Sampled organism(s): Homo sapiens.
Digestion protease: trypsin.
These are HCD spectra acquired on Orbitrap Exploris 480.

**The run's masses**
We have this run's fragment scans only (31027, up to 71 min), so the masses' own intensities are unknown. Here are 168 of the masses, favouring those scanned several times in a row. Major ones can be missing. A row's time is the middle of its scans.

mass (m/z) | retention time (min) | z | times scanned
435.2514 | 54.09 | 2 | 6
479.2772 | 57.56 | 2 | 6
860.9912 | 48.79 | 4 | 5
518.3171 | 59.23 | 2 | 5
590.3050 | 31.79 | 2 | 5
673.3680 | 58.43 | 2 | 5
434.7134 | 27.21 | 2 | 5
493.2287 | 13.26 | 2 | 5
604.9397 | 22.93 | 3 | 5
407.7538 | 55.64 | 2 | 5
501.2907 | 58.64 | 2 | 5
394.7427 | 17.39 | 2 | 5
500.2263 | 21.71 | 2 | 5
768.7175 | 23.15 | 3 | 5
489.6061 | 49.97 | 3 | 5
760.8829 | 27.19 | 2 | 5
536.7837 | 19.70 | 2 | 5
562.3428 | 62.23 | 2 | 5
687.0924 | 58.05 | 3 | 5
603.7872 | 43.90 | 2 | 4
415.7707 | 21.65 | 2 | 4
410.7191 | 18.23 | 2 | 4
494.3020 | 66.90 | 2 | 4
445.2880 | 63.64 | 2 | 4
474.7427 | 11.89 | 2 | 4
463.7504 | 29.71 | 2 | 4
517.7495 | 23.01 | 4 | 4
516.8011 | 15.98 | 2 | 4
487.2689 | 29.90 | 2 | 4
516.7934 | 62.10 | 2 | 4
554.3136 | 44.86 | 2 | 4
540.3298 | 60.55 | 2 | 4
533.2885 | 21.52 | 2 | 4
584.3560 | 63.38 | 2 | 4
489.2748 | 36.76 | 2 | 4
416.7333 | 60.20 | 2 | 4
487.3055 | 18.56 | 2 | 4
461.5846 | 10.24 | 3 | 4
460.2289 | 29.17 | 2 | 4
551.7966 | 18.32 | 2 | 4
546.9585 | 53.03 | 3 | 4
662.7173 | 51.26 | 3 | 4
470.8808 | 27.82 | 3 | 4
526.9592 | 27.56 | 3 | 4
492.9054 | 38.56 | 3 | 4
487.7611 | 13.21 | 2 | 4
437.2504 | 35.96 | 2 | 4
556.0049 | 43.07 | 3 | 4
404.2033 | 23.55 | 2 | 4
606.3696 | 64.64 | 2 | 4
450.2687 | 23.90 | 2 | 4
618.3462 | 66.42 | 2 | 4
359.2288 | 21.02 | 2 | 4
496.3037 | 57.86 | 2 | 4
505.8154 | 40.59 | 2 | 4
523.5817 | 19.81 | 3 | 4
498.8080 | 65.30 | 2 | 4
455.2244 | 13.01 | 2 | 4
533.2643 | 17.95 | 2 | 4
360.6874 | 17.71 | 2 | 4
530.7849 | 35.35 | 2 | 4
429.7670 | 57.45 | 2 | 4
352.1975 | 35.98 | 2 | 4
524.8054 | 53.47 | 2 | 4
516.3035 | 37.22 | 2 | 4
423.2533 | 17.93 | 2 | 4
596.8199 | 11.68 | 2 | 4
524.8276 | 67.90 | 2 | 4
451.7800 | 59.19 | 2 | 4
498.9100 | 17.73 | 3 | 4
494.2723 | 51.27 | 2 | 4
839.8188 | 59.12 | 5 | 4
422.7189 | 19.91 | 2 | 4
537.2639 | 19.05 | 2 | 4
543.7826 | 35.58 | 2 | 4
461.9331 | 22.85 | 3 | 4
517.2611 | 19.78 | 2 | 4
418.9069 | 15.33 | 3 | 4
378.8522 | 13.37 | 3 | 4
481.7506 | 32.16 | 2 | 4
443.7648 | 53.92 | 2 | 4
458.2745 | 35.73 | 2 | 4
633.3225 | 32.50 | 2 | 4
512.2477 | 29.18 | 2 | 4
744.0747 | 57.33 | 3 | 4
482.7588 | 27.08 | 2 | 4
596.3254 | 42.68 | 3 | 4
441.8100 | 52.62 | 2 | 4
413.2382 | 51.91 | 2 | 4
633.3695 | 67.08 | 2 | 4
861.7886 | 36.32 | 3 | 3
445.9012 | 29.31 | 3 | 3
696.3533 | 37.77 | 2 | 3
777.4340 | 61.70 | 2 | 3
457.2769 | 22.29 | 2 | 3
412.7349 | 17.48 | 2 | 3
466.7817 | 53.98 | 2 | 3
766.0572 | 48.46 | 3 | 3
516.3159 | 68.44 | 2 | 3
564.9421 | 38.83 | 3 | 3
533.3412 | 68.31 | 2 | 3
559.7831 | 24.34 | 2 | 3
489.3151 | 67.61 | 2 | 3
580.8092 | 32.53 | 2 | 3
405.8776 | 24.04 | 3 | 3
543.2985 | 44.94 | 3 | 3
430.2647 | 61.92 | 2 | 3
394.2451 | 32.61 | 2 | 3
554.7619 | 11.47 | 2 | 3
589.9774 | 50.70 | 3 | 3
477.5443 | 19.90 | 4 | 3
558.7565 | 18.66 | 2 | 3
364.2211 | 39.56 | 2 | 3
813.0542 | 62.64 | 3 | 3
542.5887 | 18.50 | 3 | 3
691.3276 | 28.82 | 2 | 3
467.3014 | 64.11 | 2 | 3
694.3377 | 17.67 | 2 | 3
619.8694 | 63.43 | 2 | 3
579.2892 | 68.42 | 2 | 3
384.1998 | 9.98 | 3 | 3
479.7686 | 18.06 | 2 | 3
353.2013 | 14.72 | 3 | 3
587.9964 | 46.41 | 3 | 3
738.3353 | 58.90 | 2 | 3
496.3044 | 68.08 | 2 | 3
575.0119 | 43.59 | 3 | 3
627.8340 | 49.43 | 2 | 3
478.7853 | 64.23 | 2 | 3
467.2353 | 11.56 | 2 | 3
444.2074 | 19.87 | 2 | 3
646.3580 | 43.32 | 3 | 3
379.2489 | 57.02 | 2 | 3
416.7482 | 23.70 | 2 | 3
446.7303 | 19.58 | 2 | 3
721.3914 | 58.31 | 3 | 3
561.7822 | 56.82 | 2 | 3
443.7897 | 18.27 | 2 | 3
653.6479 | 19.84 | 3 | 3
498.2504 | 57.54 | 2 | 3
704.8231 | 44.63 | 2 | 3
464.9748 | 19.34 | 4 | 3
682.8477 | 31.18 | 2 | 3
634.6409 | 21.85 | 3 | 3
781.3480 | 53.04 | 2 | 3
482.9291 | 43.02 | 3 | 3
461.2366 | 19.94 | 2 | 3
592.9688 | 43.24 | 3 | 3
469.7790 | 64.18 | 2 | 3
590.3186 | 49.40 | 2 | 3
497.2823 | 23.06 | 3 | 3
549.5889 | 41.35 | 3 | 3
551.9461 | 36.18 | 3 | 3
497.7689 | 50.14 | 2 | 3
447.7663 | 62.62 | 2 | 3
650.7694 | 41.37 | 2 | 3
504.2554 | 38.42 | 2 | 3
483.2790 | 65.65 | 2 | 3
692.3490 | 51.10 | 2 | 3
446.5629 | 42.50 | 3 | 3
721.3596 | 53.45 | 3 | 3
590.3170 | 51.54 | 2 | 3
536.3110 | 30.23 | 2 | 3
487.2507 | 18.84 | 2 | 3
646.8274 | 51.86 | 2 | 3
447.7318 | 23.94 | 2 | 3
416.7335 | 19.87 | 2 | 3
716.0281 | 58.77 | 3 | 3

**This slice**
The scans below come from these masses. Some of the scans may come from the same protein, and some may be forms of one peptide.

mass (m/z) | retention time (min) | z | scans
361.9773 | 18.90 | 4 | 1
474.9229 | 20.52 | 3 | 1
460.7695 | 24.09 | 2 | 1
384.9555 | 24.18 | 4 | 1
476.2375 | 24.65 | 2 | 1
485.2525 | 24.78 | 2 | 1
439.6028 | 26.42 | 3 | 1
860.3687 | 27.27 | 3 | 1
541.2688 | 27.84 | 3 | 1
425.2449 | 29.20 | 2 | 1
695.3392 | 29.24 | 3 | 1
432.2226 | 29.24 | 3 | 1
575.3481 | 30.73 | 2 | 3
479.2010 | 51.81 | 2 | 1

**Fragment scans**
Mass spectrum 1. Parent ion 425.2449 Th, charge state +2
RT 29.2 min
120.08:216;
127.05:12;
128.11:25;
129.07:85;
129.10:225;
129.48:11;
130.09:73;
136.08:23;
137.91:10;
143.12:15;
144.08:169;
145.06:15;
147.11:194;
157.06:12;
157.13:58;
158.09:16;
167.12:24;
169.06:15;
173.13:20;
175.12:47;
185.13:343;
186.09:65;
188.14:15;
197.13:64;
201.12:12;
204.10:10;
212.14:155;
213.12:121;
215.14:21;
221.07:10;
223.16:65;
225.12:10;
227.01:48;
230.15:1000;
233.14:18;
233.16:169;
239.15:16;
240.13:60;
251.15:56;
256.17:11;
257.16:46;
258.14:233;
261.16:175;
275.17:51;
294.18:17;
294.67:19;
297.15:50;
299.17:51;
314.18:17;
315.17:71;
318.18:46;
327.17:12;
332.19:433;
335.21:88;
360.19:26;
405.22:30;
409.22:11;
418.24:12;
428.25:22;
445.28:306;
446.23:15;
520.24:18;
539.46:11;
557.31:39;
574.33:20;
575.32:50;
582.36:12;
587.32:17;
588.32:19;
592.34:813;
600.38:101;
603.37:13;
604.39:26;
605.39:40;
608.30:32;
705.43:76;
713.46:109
Sequence: (+57.02)-SLFLGQK (confidence 85%)
Source protein: Core histone macro-H2A.1 (MACROH2A1, O75367)
Peak assignments: 120.08 -> imm F; 129.10 -> y1-H2O; 130.09 -> y1-NH3; 145.06 -> b1; 147.11 -> y1; 158.09 -> int. GQ-CO; 186.09 -> int. GQ; 230.15 -> a2; 233.16 -> int. LF-CO; 240.13 -> b2-H2O; 257.16 -> y2-H2O; 258.14 -> b2; 261.16 -> int. LF; 275.17 -> y2; 299.17 -> int. LGQ; 314.18 -> y3-H2O; 315.17 -> y3-NH3; 318.18 -> int. FLG; 332.19 -> y3; 405.22 -> b3; 428.25 -> y4-NH3; 445.28 -> y4; 557.31 -> b5-H2O; 575.32 -> b5; 592.34 -> y5; 705.43 -> y6

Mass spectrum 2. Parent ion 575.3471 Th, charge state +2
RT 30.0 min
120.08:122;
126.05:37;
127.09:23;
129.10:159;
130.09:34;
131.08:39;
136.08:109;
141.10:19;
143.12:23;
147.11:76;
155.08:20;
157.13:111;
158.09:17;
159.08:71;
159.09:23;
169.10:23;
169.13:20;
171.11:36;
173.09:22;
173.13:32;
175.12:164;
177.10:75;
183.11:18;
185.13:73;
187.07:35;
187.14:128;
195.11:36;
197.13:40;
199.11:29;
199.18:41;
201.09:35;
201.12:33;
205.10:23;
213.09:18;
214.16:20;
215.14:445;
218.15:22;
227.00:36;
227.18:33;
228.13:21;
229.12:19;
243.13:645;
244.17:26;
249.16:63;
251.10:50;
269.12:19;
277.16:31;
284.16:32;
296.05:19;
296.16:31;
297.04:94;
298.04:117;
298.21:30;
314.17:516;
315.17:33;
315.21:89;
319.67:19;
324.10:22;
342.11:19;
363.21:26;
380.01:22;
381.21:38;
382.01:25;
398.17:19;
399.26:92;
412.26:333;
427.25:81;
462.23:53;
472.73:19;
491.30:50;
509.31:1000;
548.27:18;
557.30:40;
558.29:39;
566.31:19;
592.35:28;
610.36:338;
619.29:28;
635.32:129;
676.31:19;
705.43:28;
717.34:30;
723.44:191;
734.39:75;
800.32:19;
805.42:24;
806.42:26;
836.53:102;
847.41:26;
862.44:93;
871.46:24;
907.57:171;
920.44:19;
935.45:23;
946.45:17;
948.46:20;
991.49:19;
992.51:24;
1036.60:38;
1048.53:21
Sequence: LEAIITPPPAK (confidence 99%)
Source protein: Core histone macro-H2A.1 (MACROH2A1, O75367)
Peak assignments: 129.10 -> y1-H2O; 130.09 -> y1-NH3; 141.10 -> int. PA-CO; 147.11 -> y1; 157.13 -> int. AI-CO; 169.10 -> int. PA; 171.11 -> int. TP-CO; 173.09 -> int. EA-CO; 185.13 -> int. AI; 195.11 -> int. PP; 199.11 -> int. TP; 199.18 -> int. II-CO; 201.09 -> int. EA; 201.12 -> y2-NH3; 215.14 -> a2; 218.15 -> y2; 227.18 -> int. II; 243.13 -> b2; 296.16 -> b3-H2O; 298.21 -> int. AII; 314.17 -> b3; 363.21 -> int. PPPA; 399.26 -> a4; 412.26 -> y4; 427.25 -> b4; 509.31 -> y5; 592.35 -> y6-H2O; 610.36 -> y6; 705.43 -> y7-H2O; 723.44 -> y7; 836.53 -> y8; 1036.60 -> y10
Likely co-fragmented peptide: TGEGAVSLMER, 2+, precursor 575.28. Ions: 159.08 -> b2; 175.12 -> y1; 635.32 -> y5; 734.39 -> y6; 805.42 -> y7; 862.44 -> y8

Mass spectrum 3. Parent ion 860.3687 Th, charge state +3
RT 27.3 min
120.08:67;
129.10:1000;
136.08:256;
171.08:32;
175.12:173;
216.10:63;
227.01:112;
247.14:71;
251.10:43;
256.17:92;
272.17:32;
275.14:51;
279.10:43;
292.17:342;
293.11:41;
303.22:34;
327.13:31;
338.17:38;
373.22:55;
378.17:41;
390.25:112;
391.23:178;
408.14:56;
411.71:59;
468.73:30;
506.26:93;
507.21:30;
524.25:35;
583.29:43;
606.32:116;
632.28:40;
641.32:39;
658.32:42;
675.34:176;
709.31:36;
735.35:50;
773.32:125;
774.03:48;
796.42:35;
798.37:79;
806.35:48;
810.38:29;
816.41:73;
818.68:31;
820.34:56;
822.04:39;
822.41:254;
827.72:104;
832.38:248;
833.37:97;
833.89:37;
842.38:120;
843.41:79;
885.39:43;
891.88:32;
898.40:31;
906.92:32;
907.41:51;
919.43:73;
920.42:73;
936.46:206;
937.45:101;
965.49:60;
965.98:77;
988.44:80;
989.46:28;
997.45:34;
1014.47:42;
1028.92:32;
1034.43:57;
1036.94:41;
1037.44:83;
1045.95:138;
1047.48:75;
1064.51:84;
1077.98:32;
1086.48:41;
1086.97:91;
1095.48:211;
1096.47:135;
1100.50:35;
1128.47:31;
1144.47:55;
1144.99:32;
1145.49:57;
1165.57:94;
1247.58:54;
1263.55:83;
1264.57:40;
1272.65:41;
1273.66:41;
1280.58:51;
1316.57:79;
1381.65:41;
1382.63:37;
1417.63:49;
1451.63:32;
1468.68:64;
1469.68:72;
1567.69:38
Sequence: YKVDYESQSTDTQNFS(+79.97)SESKR (confidence 90%) / YKVDYESQSTDTQNFSS(+79.97)ESKR (confidence 5%)
Too few site-determining ions to place the modification firmly.
Source protein: Insulin-like growth factor-binding protein 3 (IGFBP3, P17936)
Peak assignments, taking the likeliest candidate: 120.08 -> imm F; 136.08 -> imm Y; 175.12 -> y1; 216.10 -> int. SQ; 251.10 -> int. DY-CO; 275.14 -> b2-NH3; 279.10 -> int. DY; 292.17 -> b2; 293.11 -> int. YE; 303.22 -> y2; 338.17 -> y6-H3PO4^2; 373.22 -> b3-H2O; 378.17 -> int. VDY; 390.25 -> y3; 391.23 -> b3; 408.14 -> int. DYE; 411.71 -> y7-H3PO4^2; 468.73 -> y8-H3PO4^2; 506.26 -> b4; 507.21 -> int. VDYE; 583.29 -> y10-H3PO4^2; 606.32 -> y5; 632.28 -> y10^2; 675.34 -> y6-H3PO4; 709.31 -> b12^2; 773.32 -> y6; 798.37 -> b6; 822.41 -> y7-H3PO4; 827.72 -> prec-H3PO4^3; 842.38 -> y15-H3PO4^2; 885.39 -> b7; 906.92 -> y16-H3PO4^2; 907.41 -> y16-H3PO4^2 isotope; 936.46 -> y8-H3PO4; 988.44 -> y17-H3PO4^2; 1028.92 -> y17-NH3^2; 1034.43 -> y8; 1037.44 -> y17^2; 1045.95 -> y18-H3PO4^2; 1064.51 -> y9-H3PO4; 1095.48 -> y19-H3PO4^2; 1100.50 -> b9; 1144.47 -> y19^2; 1165.57 -> y10-H3PO4; 1263.55 -> y10; 1280.58 -> y11-H3PO4; 1316.57 -> b11; 1381.65 -> y12-H3PO4; 1417.63 -> b12; 1468.68 -> y13-H3PO4; 1469.68 -> y13-H3PO4 isotope

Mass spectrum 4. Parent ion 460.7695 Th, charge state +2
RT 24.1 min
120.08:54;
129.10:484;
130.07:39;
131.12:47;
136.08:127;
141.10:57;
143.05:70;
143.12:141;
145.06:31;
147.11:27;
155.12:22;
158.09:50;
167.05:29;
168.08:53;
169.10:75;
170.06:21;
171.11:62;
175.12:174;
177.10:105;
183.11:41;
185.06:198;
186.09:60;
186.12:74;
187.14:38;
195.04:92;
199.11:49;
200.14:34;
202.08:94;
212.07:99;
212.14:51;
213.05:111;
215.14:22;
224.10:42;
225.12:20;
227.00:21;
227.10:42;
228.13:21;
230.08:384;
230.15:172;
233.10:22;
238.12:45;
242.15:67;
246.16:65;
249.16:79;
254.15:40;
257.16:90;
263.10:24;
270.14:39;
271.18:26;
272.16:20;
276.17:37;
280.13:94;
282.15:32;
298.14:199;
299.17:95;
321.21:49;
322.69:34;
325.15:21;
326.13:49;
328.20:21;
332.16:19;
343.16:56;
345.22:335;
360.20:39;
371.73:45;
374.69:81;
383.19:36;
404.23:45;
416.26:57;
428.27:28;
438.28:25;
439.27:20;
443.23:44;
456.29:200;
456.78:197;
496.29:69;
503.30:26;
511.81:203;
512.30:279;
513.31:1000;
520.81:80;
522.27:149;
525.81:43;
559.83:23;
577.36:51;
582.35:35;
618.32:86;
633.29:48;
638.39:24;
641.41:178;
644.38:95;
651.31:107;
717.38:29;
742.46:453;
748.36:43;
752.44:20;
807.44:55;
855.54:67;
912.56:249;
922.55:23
Sequence: unidentified

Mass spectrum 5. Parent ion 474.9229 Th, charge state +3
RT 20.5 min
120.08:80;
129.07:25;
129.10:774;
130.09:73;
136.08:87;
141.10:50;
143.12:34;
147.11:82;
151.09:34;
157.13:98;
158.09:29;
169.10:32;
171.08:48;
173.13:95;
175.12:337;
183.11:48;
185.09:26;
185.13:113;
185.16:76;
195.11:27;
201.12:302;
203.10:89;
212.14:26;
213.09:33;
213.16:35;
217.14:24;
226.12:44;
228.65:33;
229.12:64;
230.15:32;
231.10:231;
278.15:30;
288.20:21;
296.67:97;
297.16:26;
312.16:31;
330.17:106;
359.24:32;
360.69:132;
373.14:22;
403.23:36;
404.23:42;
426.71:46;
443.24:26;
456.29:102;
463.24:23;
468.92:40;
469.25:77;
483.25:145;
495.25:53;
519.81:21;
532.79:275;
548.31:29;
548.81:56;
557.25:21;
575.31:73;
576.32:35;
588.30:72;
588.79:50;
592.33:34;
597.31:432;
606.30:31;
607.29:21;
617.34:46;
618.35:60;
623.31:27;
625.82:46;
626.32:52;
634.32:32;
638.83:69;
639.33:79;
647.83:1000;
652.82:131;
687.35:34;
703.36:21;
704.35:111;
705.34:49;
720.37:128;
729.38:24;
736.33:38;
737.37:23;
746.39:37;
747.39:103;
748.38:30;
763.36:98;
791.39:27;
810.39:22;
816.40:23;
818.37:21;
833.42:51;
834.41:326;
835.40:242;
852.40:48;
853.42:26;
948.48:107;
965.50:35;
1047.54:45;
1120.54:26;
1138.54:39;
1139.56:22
Sequence: KTEVLMENFRR (confidence 99%)
Source protein: RuvB-like 1 (RUVBL1, Q9Y265)
Peak assignments: 120.08 -> imm F; 158.09 -> y1-NH3; 175.12 -> y1; 185.16 -> int. VL-CO; 201.12 -> int. EV-CO; 203.10 -> int. TE-CO; 212.14 -> b2-H2O; 213.09 -> int. TE-H2O; 213.16 -> int. VL; 229.12 -> int. EV; 230.15 -> b2; 231.10 -> int. TE; 296.67 -> y4^2; 312.16 -> int. TEV-H2O; 330.17 -> int. TEV; 426.71 -> y6^2; 468.92 -> prec-H2O^3; 469.25 -> prec-NH3^3; 483.25 -> y7^2; 532.79 -> y8^2; 575.31 -> y4-NH3; 588.30 -> y9-H2O^2; 588.79 -> y9-NH3^2; 592.33 -> y4; 597.31 -> y9^2; 638.83 -> y10-H2O^2; 639.33 -> y10-H2O^2 isotope; 647.83 -> y10^2; 703.36 -> y5-H2O; 704.35 -> y5-NH3; 948.48 -> y7-NH3; 965.50 -> y7; 1047.54 -> y8-NH3

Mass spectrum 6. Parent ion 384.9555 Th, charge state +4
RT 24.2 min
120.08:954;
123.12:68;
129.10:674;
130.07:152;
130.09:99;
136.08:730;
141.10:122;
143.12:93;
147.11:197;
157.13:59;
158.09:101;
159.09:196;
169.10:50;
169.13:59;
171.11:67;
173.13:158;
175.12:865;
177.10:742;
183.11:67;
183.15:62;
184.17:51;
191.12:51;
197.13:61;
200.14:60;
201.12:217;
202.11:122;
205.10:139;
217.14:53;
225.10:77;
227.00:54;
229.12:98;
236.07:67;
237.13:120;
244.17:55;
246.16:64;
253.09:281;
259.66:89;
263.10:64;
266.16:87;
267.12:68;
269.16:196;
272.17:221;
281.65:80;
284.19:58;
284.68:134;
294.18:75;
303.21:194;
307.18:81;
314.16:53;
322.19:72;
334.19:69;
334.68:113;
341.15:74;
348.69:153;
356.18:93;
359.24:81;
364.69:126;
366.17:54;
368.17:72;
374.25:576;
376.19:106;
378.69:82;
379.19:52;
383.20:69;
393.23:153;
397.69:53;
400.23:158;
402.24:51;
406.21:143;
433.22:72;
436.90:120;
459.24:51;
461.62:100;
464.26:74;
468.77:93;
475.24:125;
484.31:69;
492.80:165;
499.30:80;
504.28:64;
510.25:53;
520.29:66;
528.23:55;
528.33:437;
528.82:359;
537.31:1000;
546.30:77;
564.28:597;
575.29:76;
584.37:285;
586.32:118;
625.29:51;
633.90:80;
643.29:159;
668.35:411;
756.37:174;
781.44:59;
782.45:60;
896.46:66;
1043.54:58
Sequence: LDHKFDLMYAKR (confidence 99%)
Source protein: Tubulin alpha-1A chain (TUBA1A, Q71U36) (or a close relative)
Peak assignments: 120.08 -> imm F; 136.08 -> imm Y; 158.09 -> y1-NH3; 175.12 -> y1; 201.12 -> a2; 229.12 -> b2; 269.16 -> y4^2; 303.21 -> y2; 334.68 -> y5^2; 366.17 -> b3; 374.25 -> y3; 376.19 -> int. FDL; 378.69 -> b6^2; 436.90 -> y10^3; 475.24 -> y11^3; 504.28 -> int. KFDL; 520.29 -> y4-NH3; 537.31 -> y4; 586.32 -> y9^2; 668.35 -> y5; 756.37 -> b6; 781.44 -> y6; 896.46 -> y7; 1043.54 -> y8

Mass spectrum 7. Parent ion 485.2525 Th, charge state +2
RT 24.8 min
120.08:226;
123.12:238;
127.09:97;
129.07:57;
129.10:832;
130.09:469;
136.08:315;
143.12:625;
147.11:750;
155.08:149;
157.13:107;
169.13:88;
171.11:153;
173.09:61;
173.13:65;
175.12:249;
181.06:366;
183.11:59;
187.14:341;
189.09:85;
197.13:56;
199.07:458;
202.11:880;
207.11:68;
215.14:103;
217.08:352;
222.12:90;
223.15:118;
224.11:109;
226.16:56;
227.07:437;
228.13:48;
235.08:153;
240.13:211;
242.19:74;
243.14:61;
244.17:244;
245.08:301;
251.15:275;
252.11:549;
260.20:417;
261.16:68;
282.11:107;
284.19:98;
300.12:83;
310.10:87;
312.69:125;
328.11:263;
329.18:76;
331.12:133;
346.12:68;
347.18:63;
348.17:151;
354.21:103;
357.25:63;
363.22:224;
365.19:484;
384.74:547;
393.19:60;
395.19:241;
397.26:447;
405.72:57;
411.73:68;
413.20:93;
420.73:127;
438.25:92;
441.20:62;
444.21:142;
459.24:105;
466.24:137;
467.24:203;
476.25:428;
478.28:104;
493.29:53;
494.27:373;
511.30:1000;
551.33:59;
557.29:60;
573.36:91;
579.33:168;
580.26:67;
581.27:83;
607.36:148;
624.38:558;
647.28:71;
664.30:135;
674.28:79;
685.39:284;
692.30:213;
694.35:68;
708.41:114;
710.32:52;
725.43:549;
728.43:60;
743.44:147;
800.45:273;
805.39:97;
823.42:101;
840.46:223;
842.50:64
Sequence: EDTLNHLK (confidence 99%)
Source protein: Insulin-like growth factor-binding protein 3 (IGFBP3, P17936)
Peak assignments: 129.10 -> y1-H2O; 130.09 -> y1-NH3; 147.11 -> y1; 217.08 -> a2; 227.07 -> b2-H2O; 242.19 -> y2-H2O; 245.08 -> b2; 260.20 -> y2; 312.69 -> y5^2; 328.11 -> b3-H2O; 329.18 -> int. TLN; 346.12 -> b3; 354.21 -> y6-H2O^2; 363.22 -> y6^2; 365.19 -> int. LNH; 397.26 -> y3; 411.73 -> y7-H2O^2; 420.73 -> y7^2; 441.20 -> b4-H2O; 444.21 -> int. DTLN; 466.24 -> int. TLNH; 476.25 -> prec-H2O^2; 478.28 -> int. LNHL; 493.29 -> y4-H2O; 494.27 -> y4-NH3; 511.30 -> y4; 607.36 -> y5-NH3; 624.38 -> y5; 692.30 -> b6-H2O; 708.41 -> y6-NH3; 710.32 -> b6; 725.43 -> y6; 805.39 -> b7-H2O; 840.46 -> y7

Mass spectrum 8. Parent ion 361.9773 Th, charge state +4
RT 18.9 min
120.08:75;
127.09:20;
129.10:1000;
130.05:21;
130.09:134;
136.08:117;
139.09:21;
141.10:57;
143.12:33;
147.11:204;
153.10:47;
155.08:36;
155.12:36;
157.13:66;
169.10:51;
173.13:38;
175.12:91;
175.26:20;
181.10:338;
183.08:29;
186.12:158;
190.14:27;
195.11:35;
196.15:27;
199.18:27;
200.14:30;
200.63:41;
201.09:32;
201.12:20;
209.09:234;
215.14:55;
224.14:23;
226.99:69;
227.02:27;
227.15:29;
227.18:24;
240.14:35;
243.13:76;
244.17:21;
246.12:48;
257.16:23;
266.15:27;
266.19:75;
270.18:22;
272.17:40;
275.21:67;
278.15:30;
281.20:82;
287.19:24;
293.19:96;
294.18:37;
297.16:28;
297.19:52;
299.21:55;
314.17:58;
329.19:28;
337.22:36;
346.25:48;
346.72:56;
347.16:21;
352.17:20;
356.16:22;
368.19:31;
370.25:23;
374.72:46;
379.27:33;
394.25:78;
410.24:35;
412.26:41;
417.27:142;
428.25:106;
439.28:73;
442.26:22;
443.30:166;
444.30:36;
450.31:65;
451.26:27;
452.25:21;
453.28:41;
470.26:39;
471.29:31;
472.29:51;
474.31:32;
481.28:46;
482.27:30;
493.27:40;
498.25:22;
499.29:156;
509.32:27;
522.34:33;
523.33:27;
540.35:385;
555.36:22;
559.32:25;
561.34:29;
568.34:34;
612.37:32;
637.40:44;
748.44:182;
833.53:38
Sequence: GKLEAIIT(-18.01)PPPAKK (confidence 90%)
Source protein: Core histone macro-H2A.1 (MACROH2A1, O75367)
Peak assignments: 129.10 -> y1-H2O; 130.09 -> y1-NH3; 141.10 -> b3-H2O^2; 147.11 -> y1; 169.10 -> b2-NH3; 186.12 -> b2; 266.15 -> int. PPA; 275.21 -> y2; 278.15 -> int. T(-18.01)PP; 281.20 -> b3-H2O; 294.18 -> int. IT(-18.01)P; 297.19 -> int. PAK; 299.21 -> b3; 314.17 -> int. LEA; 346.25 -> y3; 394.25 -> int. PPAK; 410.24 -> b4-H2O; 417.27 -> y8^2; 428.25 -> b4; 442.26 -> int. KLEA; 443.30 -> y4; 453.28 -> b9^2; 471.29 -> a5; 481.28 -> b5-H2O; 499.29 -> b5; 509.32 -> y10^2; 540.35 -> y5; 612.37 -> b6; 637.40 -> y6; 833.53 -> y8

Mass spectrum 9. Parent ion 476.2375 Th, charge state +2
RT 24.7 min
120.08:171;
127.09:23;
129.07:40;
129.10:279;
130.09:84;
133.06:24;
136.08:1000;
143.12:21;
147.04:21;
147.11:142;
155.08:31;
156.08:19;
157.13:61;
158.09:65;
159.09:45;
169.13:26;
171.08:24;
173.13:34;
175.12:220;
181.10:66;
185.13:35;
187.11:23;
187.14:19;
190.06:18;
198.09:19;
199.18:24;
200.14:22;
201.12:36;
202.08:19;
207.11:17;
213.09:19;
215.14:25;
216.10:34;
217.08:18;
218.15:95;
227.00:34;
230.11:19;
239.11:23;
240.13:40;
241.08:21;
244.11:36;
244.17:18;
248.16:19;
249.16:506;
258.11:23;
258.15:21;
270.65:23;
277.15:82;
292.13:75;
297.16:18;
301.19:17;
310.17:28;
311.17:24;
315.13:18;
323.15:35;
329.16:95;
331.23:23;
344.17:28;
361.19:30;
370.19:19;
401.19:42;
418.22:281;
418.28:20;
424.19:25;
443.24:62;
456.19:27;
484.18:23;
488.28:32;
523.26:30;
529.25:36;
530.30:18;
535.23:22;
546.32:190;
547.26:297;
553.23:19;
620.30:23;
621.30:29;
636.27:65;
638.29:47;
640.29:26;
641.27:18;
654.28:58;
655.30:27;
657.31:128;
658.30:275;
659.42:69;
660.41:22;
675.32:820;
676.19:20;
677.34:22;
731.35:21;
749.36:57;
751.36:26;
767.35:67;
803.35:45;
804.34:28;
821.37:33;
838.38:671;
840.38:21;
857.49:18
Sequence: IYQEGWR (confidence 99%)
Source protein: DNA replication complex GINS protein PSF3 (GINS3, Q9BRX5)
Peak assignments: 136.08 -> imm Y; 158.09 -> y1-NH3; 159.09 -> imm W; 175.12 -> y1; 230.11 -> int. QE-CO; 244.11 -> int. GW; 249.16 -> a2; 258.11 -> int. QE; 277.15 -> b2; 292.13 -> int. YQ; 329.16 -> y5-H2O^2; 344.17 -> y2-NH3; 401.19 -> y3-NH3; 418.22 -> y3; 529.25 -> y4-H2O; 547.26 -> y4; 657.31 -> y5-H2O; 658.30 -> y5-NH3; 675.32 -> y5; 838.38 -> y6

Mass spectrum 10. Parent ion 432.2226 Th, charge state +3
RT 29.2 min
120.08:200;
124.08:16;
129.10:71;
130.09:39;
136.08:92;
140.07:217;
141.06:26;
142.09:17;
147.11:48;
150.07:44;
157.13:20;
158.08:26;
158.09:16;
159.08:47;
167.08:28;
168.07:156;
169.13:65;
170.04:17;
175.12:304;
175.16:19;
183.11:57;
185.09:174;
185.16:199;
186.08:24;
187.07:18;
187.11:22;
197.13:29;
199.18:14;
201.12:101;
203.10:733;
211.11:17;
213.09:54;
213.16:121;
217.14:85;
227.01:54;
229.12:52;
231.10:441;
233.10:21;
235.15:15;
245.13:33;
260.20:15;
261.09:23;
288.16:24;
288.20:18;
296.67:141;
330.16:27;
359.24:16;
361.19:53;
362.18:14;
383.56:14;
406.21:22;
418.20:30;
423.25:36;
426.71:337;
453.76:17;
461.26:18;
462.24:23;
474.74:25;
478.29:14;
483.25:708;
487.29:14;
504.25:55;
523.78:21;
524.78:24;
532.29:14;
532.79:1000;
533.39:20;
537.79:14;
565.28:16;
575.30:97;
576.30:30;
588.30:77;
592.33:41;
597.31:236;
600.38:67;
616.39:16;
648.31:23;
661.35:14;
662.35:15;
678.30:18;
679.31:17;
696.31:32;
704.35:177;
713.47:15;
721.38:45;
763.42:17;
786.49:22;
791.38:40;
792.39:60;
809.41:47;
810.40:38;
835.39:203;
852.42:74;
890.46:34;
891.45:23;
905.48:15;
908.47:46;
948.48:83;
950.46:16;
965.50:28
Relative to scan 5, this peptide measures about 128.10 Da lighter. Shared peaks include scan 5's y1, y4, y4^2, y6^2, y7, y7^2, y8^2 and y9^2.
Sequence: TEVLMENFRR (confidence 99%)
Source protein: RuvB-like 1 (RUVBL1, Q9Y265)
Peak assignments: 120.08 -> imm F; 158.09 -> y1-NH3; 175.12 -> y1; 185.16 -> int. VL-CO; 201.12 -> int. EV-CO; 203.10 -> a2; 211.11 -> int. EV-H2O; 213.09 -> b2-H2O; 213.16 -> int. VL; 217.14 -> int. LM-CO; 229.12 -> int. EV; 231.10 -> b2; 233.10 -> int. ME-CO; 245.13 -> int. LM; 261.09 -> int. ME; 288.16 -> y4-NH3^2; 296.67 -> y4^2; 330.16 -> b3; 361.19 -> y5^2; 426.71 -> y6^2; 474.74 -> y7-NH3^2; 478.29 -> y3; 483.25 -> y7^2; 523.78 -> y8-H2O^2; 532.79 -> y8^2; 575.30 -> y4-NH3; 588.30 -> y9-H2O^2; 592.33 -> y4; 597.31 -> y9^2; 704.35 -> y5-NH3; 721.38 -> y5; 835.39 -> y6-NH3; 852.42 -> y6; 948.48 -> y7-NH3; 965.50 -> y7

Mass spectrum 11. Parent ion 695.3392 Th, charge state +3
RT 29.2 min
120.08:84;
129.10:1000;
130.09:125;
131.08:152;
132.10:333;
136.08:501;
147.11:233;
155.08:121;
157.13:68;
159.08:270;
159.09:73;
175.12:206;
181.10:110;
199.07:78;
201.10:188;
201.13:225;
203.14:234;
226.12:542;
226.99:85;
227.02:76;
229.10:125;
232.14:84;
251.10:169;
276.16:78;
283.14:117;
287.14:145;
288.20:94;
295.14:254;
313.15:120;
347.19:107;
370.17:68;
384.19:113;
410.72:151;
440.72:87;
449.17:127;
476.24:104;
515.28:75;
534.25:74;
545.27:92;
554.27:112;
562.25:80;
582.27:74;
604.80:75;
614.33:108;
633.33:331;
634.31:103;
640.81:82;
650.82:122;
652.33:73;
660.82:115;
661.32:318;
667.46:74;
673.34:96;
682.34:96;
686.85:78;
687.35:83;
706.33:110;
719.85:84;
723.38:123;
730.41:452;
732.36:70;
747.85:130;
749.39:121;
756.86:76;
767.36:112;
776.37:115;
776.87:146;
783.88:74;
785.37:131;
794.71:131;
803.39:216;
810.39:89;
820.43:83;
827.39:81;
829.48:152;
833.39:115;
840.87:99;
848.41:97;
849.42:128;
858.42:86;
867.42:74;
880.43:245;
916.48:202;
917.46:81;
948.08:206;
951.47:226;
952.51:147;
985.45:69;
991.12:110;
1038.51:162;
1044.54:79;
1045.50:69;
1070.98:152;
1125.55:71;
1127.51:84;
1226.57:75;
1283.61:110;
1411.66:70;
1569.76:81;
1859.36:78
Sequence: MPPRTPAEASSTGQTGPQSAL (confidence 99%)
Source protein: Small ribosomal subunit protein mS40 (MRPS18B, Q9Y676)
Peak assignments: 132.10 -> y1; 201.10 -> a2; 203.14 -> y2; 229.10 -> b2; 283.14 -> int. GPQ; 287.14 -> int. TGQ; 295.14 -> int. PQS-H2O; 313.15 -> int. PQS; 370.17 -> int. GPQS; 384.19 -> int. QTGP; 440.72 -> b8^2; 476.24 -> b9^2; 515.28 -> y5; 554.27 -> b11-H2O^2; 604.80 -> b12-H2O^2; 706.33 -> b14^2; 747.85 -> b15-H2O^2; 756.86 -> b15^2; 776.37 -> b16-H2O^2; 776.87 -> b16-H2O^2 isotope; 785.37 -> b16^2; 880.43 -> b8; 951.47 -> b9; 1038.51 -> b10; 1125.55 -> b11; 1226.57 -> b12; 1283.61 -> b13; 1411.66 -> b14

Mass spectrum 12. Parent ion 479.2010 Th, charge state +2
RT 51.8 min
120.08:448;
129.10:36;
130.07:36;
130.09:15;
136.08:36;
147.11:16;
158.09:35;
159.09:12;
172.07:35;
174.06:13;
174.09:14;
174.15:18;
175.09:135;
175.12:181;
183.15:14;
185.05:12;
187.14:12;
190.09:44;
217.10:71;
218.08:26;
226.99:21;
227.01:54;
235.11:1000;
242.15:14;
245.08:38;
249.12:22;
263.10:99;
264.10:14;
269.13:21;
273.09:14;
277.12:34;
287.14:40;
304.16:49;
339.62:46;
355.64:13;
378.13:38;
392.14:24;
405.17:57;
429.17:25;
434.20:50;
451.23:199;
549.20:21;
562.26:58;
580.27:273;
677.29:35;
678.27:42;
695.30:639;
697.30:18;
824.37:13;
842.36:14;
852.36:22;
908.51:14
Sequence: DFDEFER (confidence 99%)
Source protein: Splicing factor U2AF 65 kDa subunit (U2AF2, P26368)
Peak assignments: 120.08 -> imm F; 158.09 -> y1-NH3; 175.12 -> y1; 235.11 -> a2; 245.08 -> int. DE; 249.12 -> int. EF-CO; 263.10 -> b2; 277.12 -> int. EF; 287.14 -> y2-NH3; 304.16 -> y2; 378.13 -> b3; 392.14 -> int. FDE; 434.20 -> y3-NH3; 451.23 -> y3; 562.26 -> y4-H2O; 580.27 -> y4; 677.29 -> y5-H2O; 678.27 -> y5-NH3; 695.30 -> y5; 842.36 -> y6

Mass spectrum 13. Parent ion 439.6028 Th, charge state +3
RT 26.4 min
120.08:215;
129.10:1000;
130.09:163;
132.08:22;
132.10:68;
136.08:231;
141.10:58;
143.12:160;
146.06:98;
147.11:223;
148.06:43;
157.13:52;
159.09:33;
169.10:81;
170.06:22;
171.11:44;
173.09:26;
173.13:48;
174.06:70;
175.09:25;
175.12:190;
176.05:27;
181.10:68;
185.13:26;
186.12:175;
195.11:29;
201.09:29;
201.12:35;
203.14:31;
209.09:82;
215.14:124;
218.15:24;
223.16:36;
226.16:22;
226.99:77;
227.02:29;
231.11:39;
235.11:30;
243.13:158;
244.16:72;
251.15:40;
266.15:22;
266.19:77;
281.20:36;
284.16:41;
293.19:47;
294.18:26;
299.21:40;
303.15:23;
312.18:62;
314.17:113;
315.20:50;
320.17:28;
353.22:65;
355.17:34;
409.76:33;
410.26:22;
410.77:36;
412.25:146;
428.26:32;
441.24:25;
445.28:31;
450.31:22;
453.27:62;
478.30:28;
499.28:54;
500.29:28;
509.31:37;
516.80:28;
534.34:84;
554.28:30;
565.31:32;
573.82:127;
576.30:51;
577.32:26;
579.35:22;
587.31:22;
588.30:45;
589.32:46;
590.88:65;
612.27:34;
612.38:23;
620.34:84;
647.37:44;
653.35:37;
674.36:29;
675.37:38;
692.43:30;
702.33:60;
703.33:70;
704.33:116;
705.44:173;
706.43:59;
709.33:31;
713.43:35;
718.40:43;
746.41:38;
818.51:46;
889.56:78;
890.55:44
Against scan 8, this peptide measures about 128.09 Da lighter. Recurring here: scan 8's b2, b3, b4, b5, b9^2 and y1. Shifted by that mass: that scan's y3 to 218.15 (y2 here), y4 to 315.20 (y3 here), y5 to 412.25 (y4 here), y6 to 509.31 (y5 here), y8 to 705.44 (y7 here).
Sequence: GKLEAIIT(-18.01)PPPAK (confidence 85%)
Source protein: Core histone macro-H2A.1 (MACROH2A1, O75367)
Peak assignments: 129.10 -> y1-H2O; 130.09 -> y1-NH3; 141.10 -> b3-H2O^2; 147.11 -> y1; 169.10 -> b2-NH3; 186.12 -> b2; 201.12 -> y2-NH3; 218.15 -> y2; 281.20 -> b3-H2O; 294.18 -> int. IT(-18.01)P; 299.21 -> b3; 314.17 -> int. LEA; 315.20 -> y3; 353.22 -> y7^2; 409.76 -> y8^2; 412.25 -> y4; 428.26 -> b4; 445.28 -> y9^2; 453.27 -> b9^2; 499.28 -> b5; 509.31 -> y5; 705.44 -> y7; 818.51 -> y8; 889.56 -> y9

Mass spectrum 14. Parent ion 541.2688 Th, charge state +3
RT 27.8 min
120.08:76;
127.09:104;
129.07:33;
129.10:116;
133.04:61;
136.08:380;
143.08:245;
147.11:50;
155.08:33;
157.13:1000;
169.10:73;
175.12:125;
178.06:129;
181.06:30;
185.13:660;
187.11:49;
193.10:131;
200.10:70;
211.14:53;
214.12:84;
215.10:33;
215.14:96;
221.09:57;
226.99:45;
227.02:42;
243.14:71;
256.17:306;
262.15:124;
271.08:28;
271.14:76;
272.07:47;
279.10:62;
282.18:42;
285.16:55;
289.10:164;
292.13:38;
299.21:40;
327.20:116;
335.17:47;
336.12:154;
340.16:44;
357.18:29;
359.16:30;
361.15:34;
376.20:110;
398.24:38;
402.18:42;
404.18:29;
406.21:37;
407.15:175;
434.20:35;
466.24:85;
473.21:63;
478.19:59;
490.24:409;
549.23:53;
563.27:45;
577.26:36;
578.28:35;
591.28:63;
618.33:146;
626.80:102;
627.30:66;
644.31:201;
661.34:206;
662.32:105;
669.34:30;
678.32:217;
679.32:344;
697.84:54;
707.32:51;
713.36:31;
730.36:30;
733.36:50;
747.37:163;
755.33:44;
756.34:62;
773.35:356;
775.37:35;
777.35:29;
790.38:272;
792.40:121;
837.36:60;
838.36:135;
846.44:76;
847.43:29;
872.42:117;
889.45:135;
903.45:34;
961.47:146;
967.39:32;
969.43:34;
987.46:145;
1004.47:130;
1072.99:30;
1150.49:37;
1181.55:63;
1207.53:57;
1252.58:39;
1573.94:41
Sequence: none found

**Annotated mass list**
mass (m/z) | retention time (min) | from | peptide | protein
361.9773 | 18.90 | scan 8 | GKLEAIIT(-18.01)PPPAKK | MACROH2A1
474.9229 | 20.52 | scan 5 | KTEVLMENFRR | RUVBL1
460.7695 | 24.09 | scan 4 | no label | -
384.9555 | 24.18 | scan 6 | LDHKFDLMYAKR | TUBA1A (or a close relative)
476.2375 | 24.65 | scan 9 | IYQEGWR | GINS3
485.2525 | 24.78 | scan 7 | EDTLNHLK | IGFBP3
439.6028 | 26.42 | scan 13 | GKLEAIIT(-18.01)PPPAK | MACROH2A1
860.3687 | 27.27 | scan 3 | YKVDYESQSTDTQNFS(+79.97)SESKR (site uncertain) | IGFBP3
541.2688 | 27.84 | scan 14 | no label | -
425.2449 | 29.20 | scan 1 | (+57.02)-SLFLGQK | MACROH2A1
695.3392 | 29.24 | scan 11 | MPPRTPAEASSTGQTGPQSAL | MRPS18B
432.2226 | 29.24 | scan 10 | TEVLMENFRR | RUVBL1
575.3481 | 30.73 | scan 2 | LEAIITPPPAK | MACROH2A1
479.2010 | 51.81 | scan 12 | DFDEFER | U2AF2

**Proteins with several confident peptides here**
- Scans 1, 2, 8 and 13: 4 peptides of Core histone macro-H2A.1 (MACROH2A1, O75367). These scans cover residues 122-135 and 190-196 of its 369 residues.
- Scans 3 and 7: 2 peptides of Insulin-like growth factor-binding protein 3 (IGFBP3, P17936). These scans cover residues 186-206 and 218-225 of its 291 residues.
- Scans 5 and 10: 2 peptides of RuvB-like 1 (RUVBL1, Q9Y265). These scans cover residues 108-118 of its 456 residues.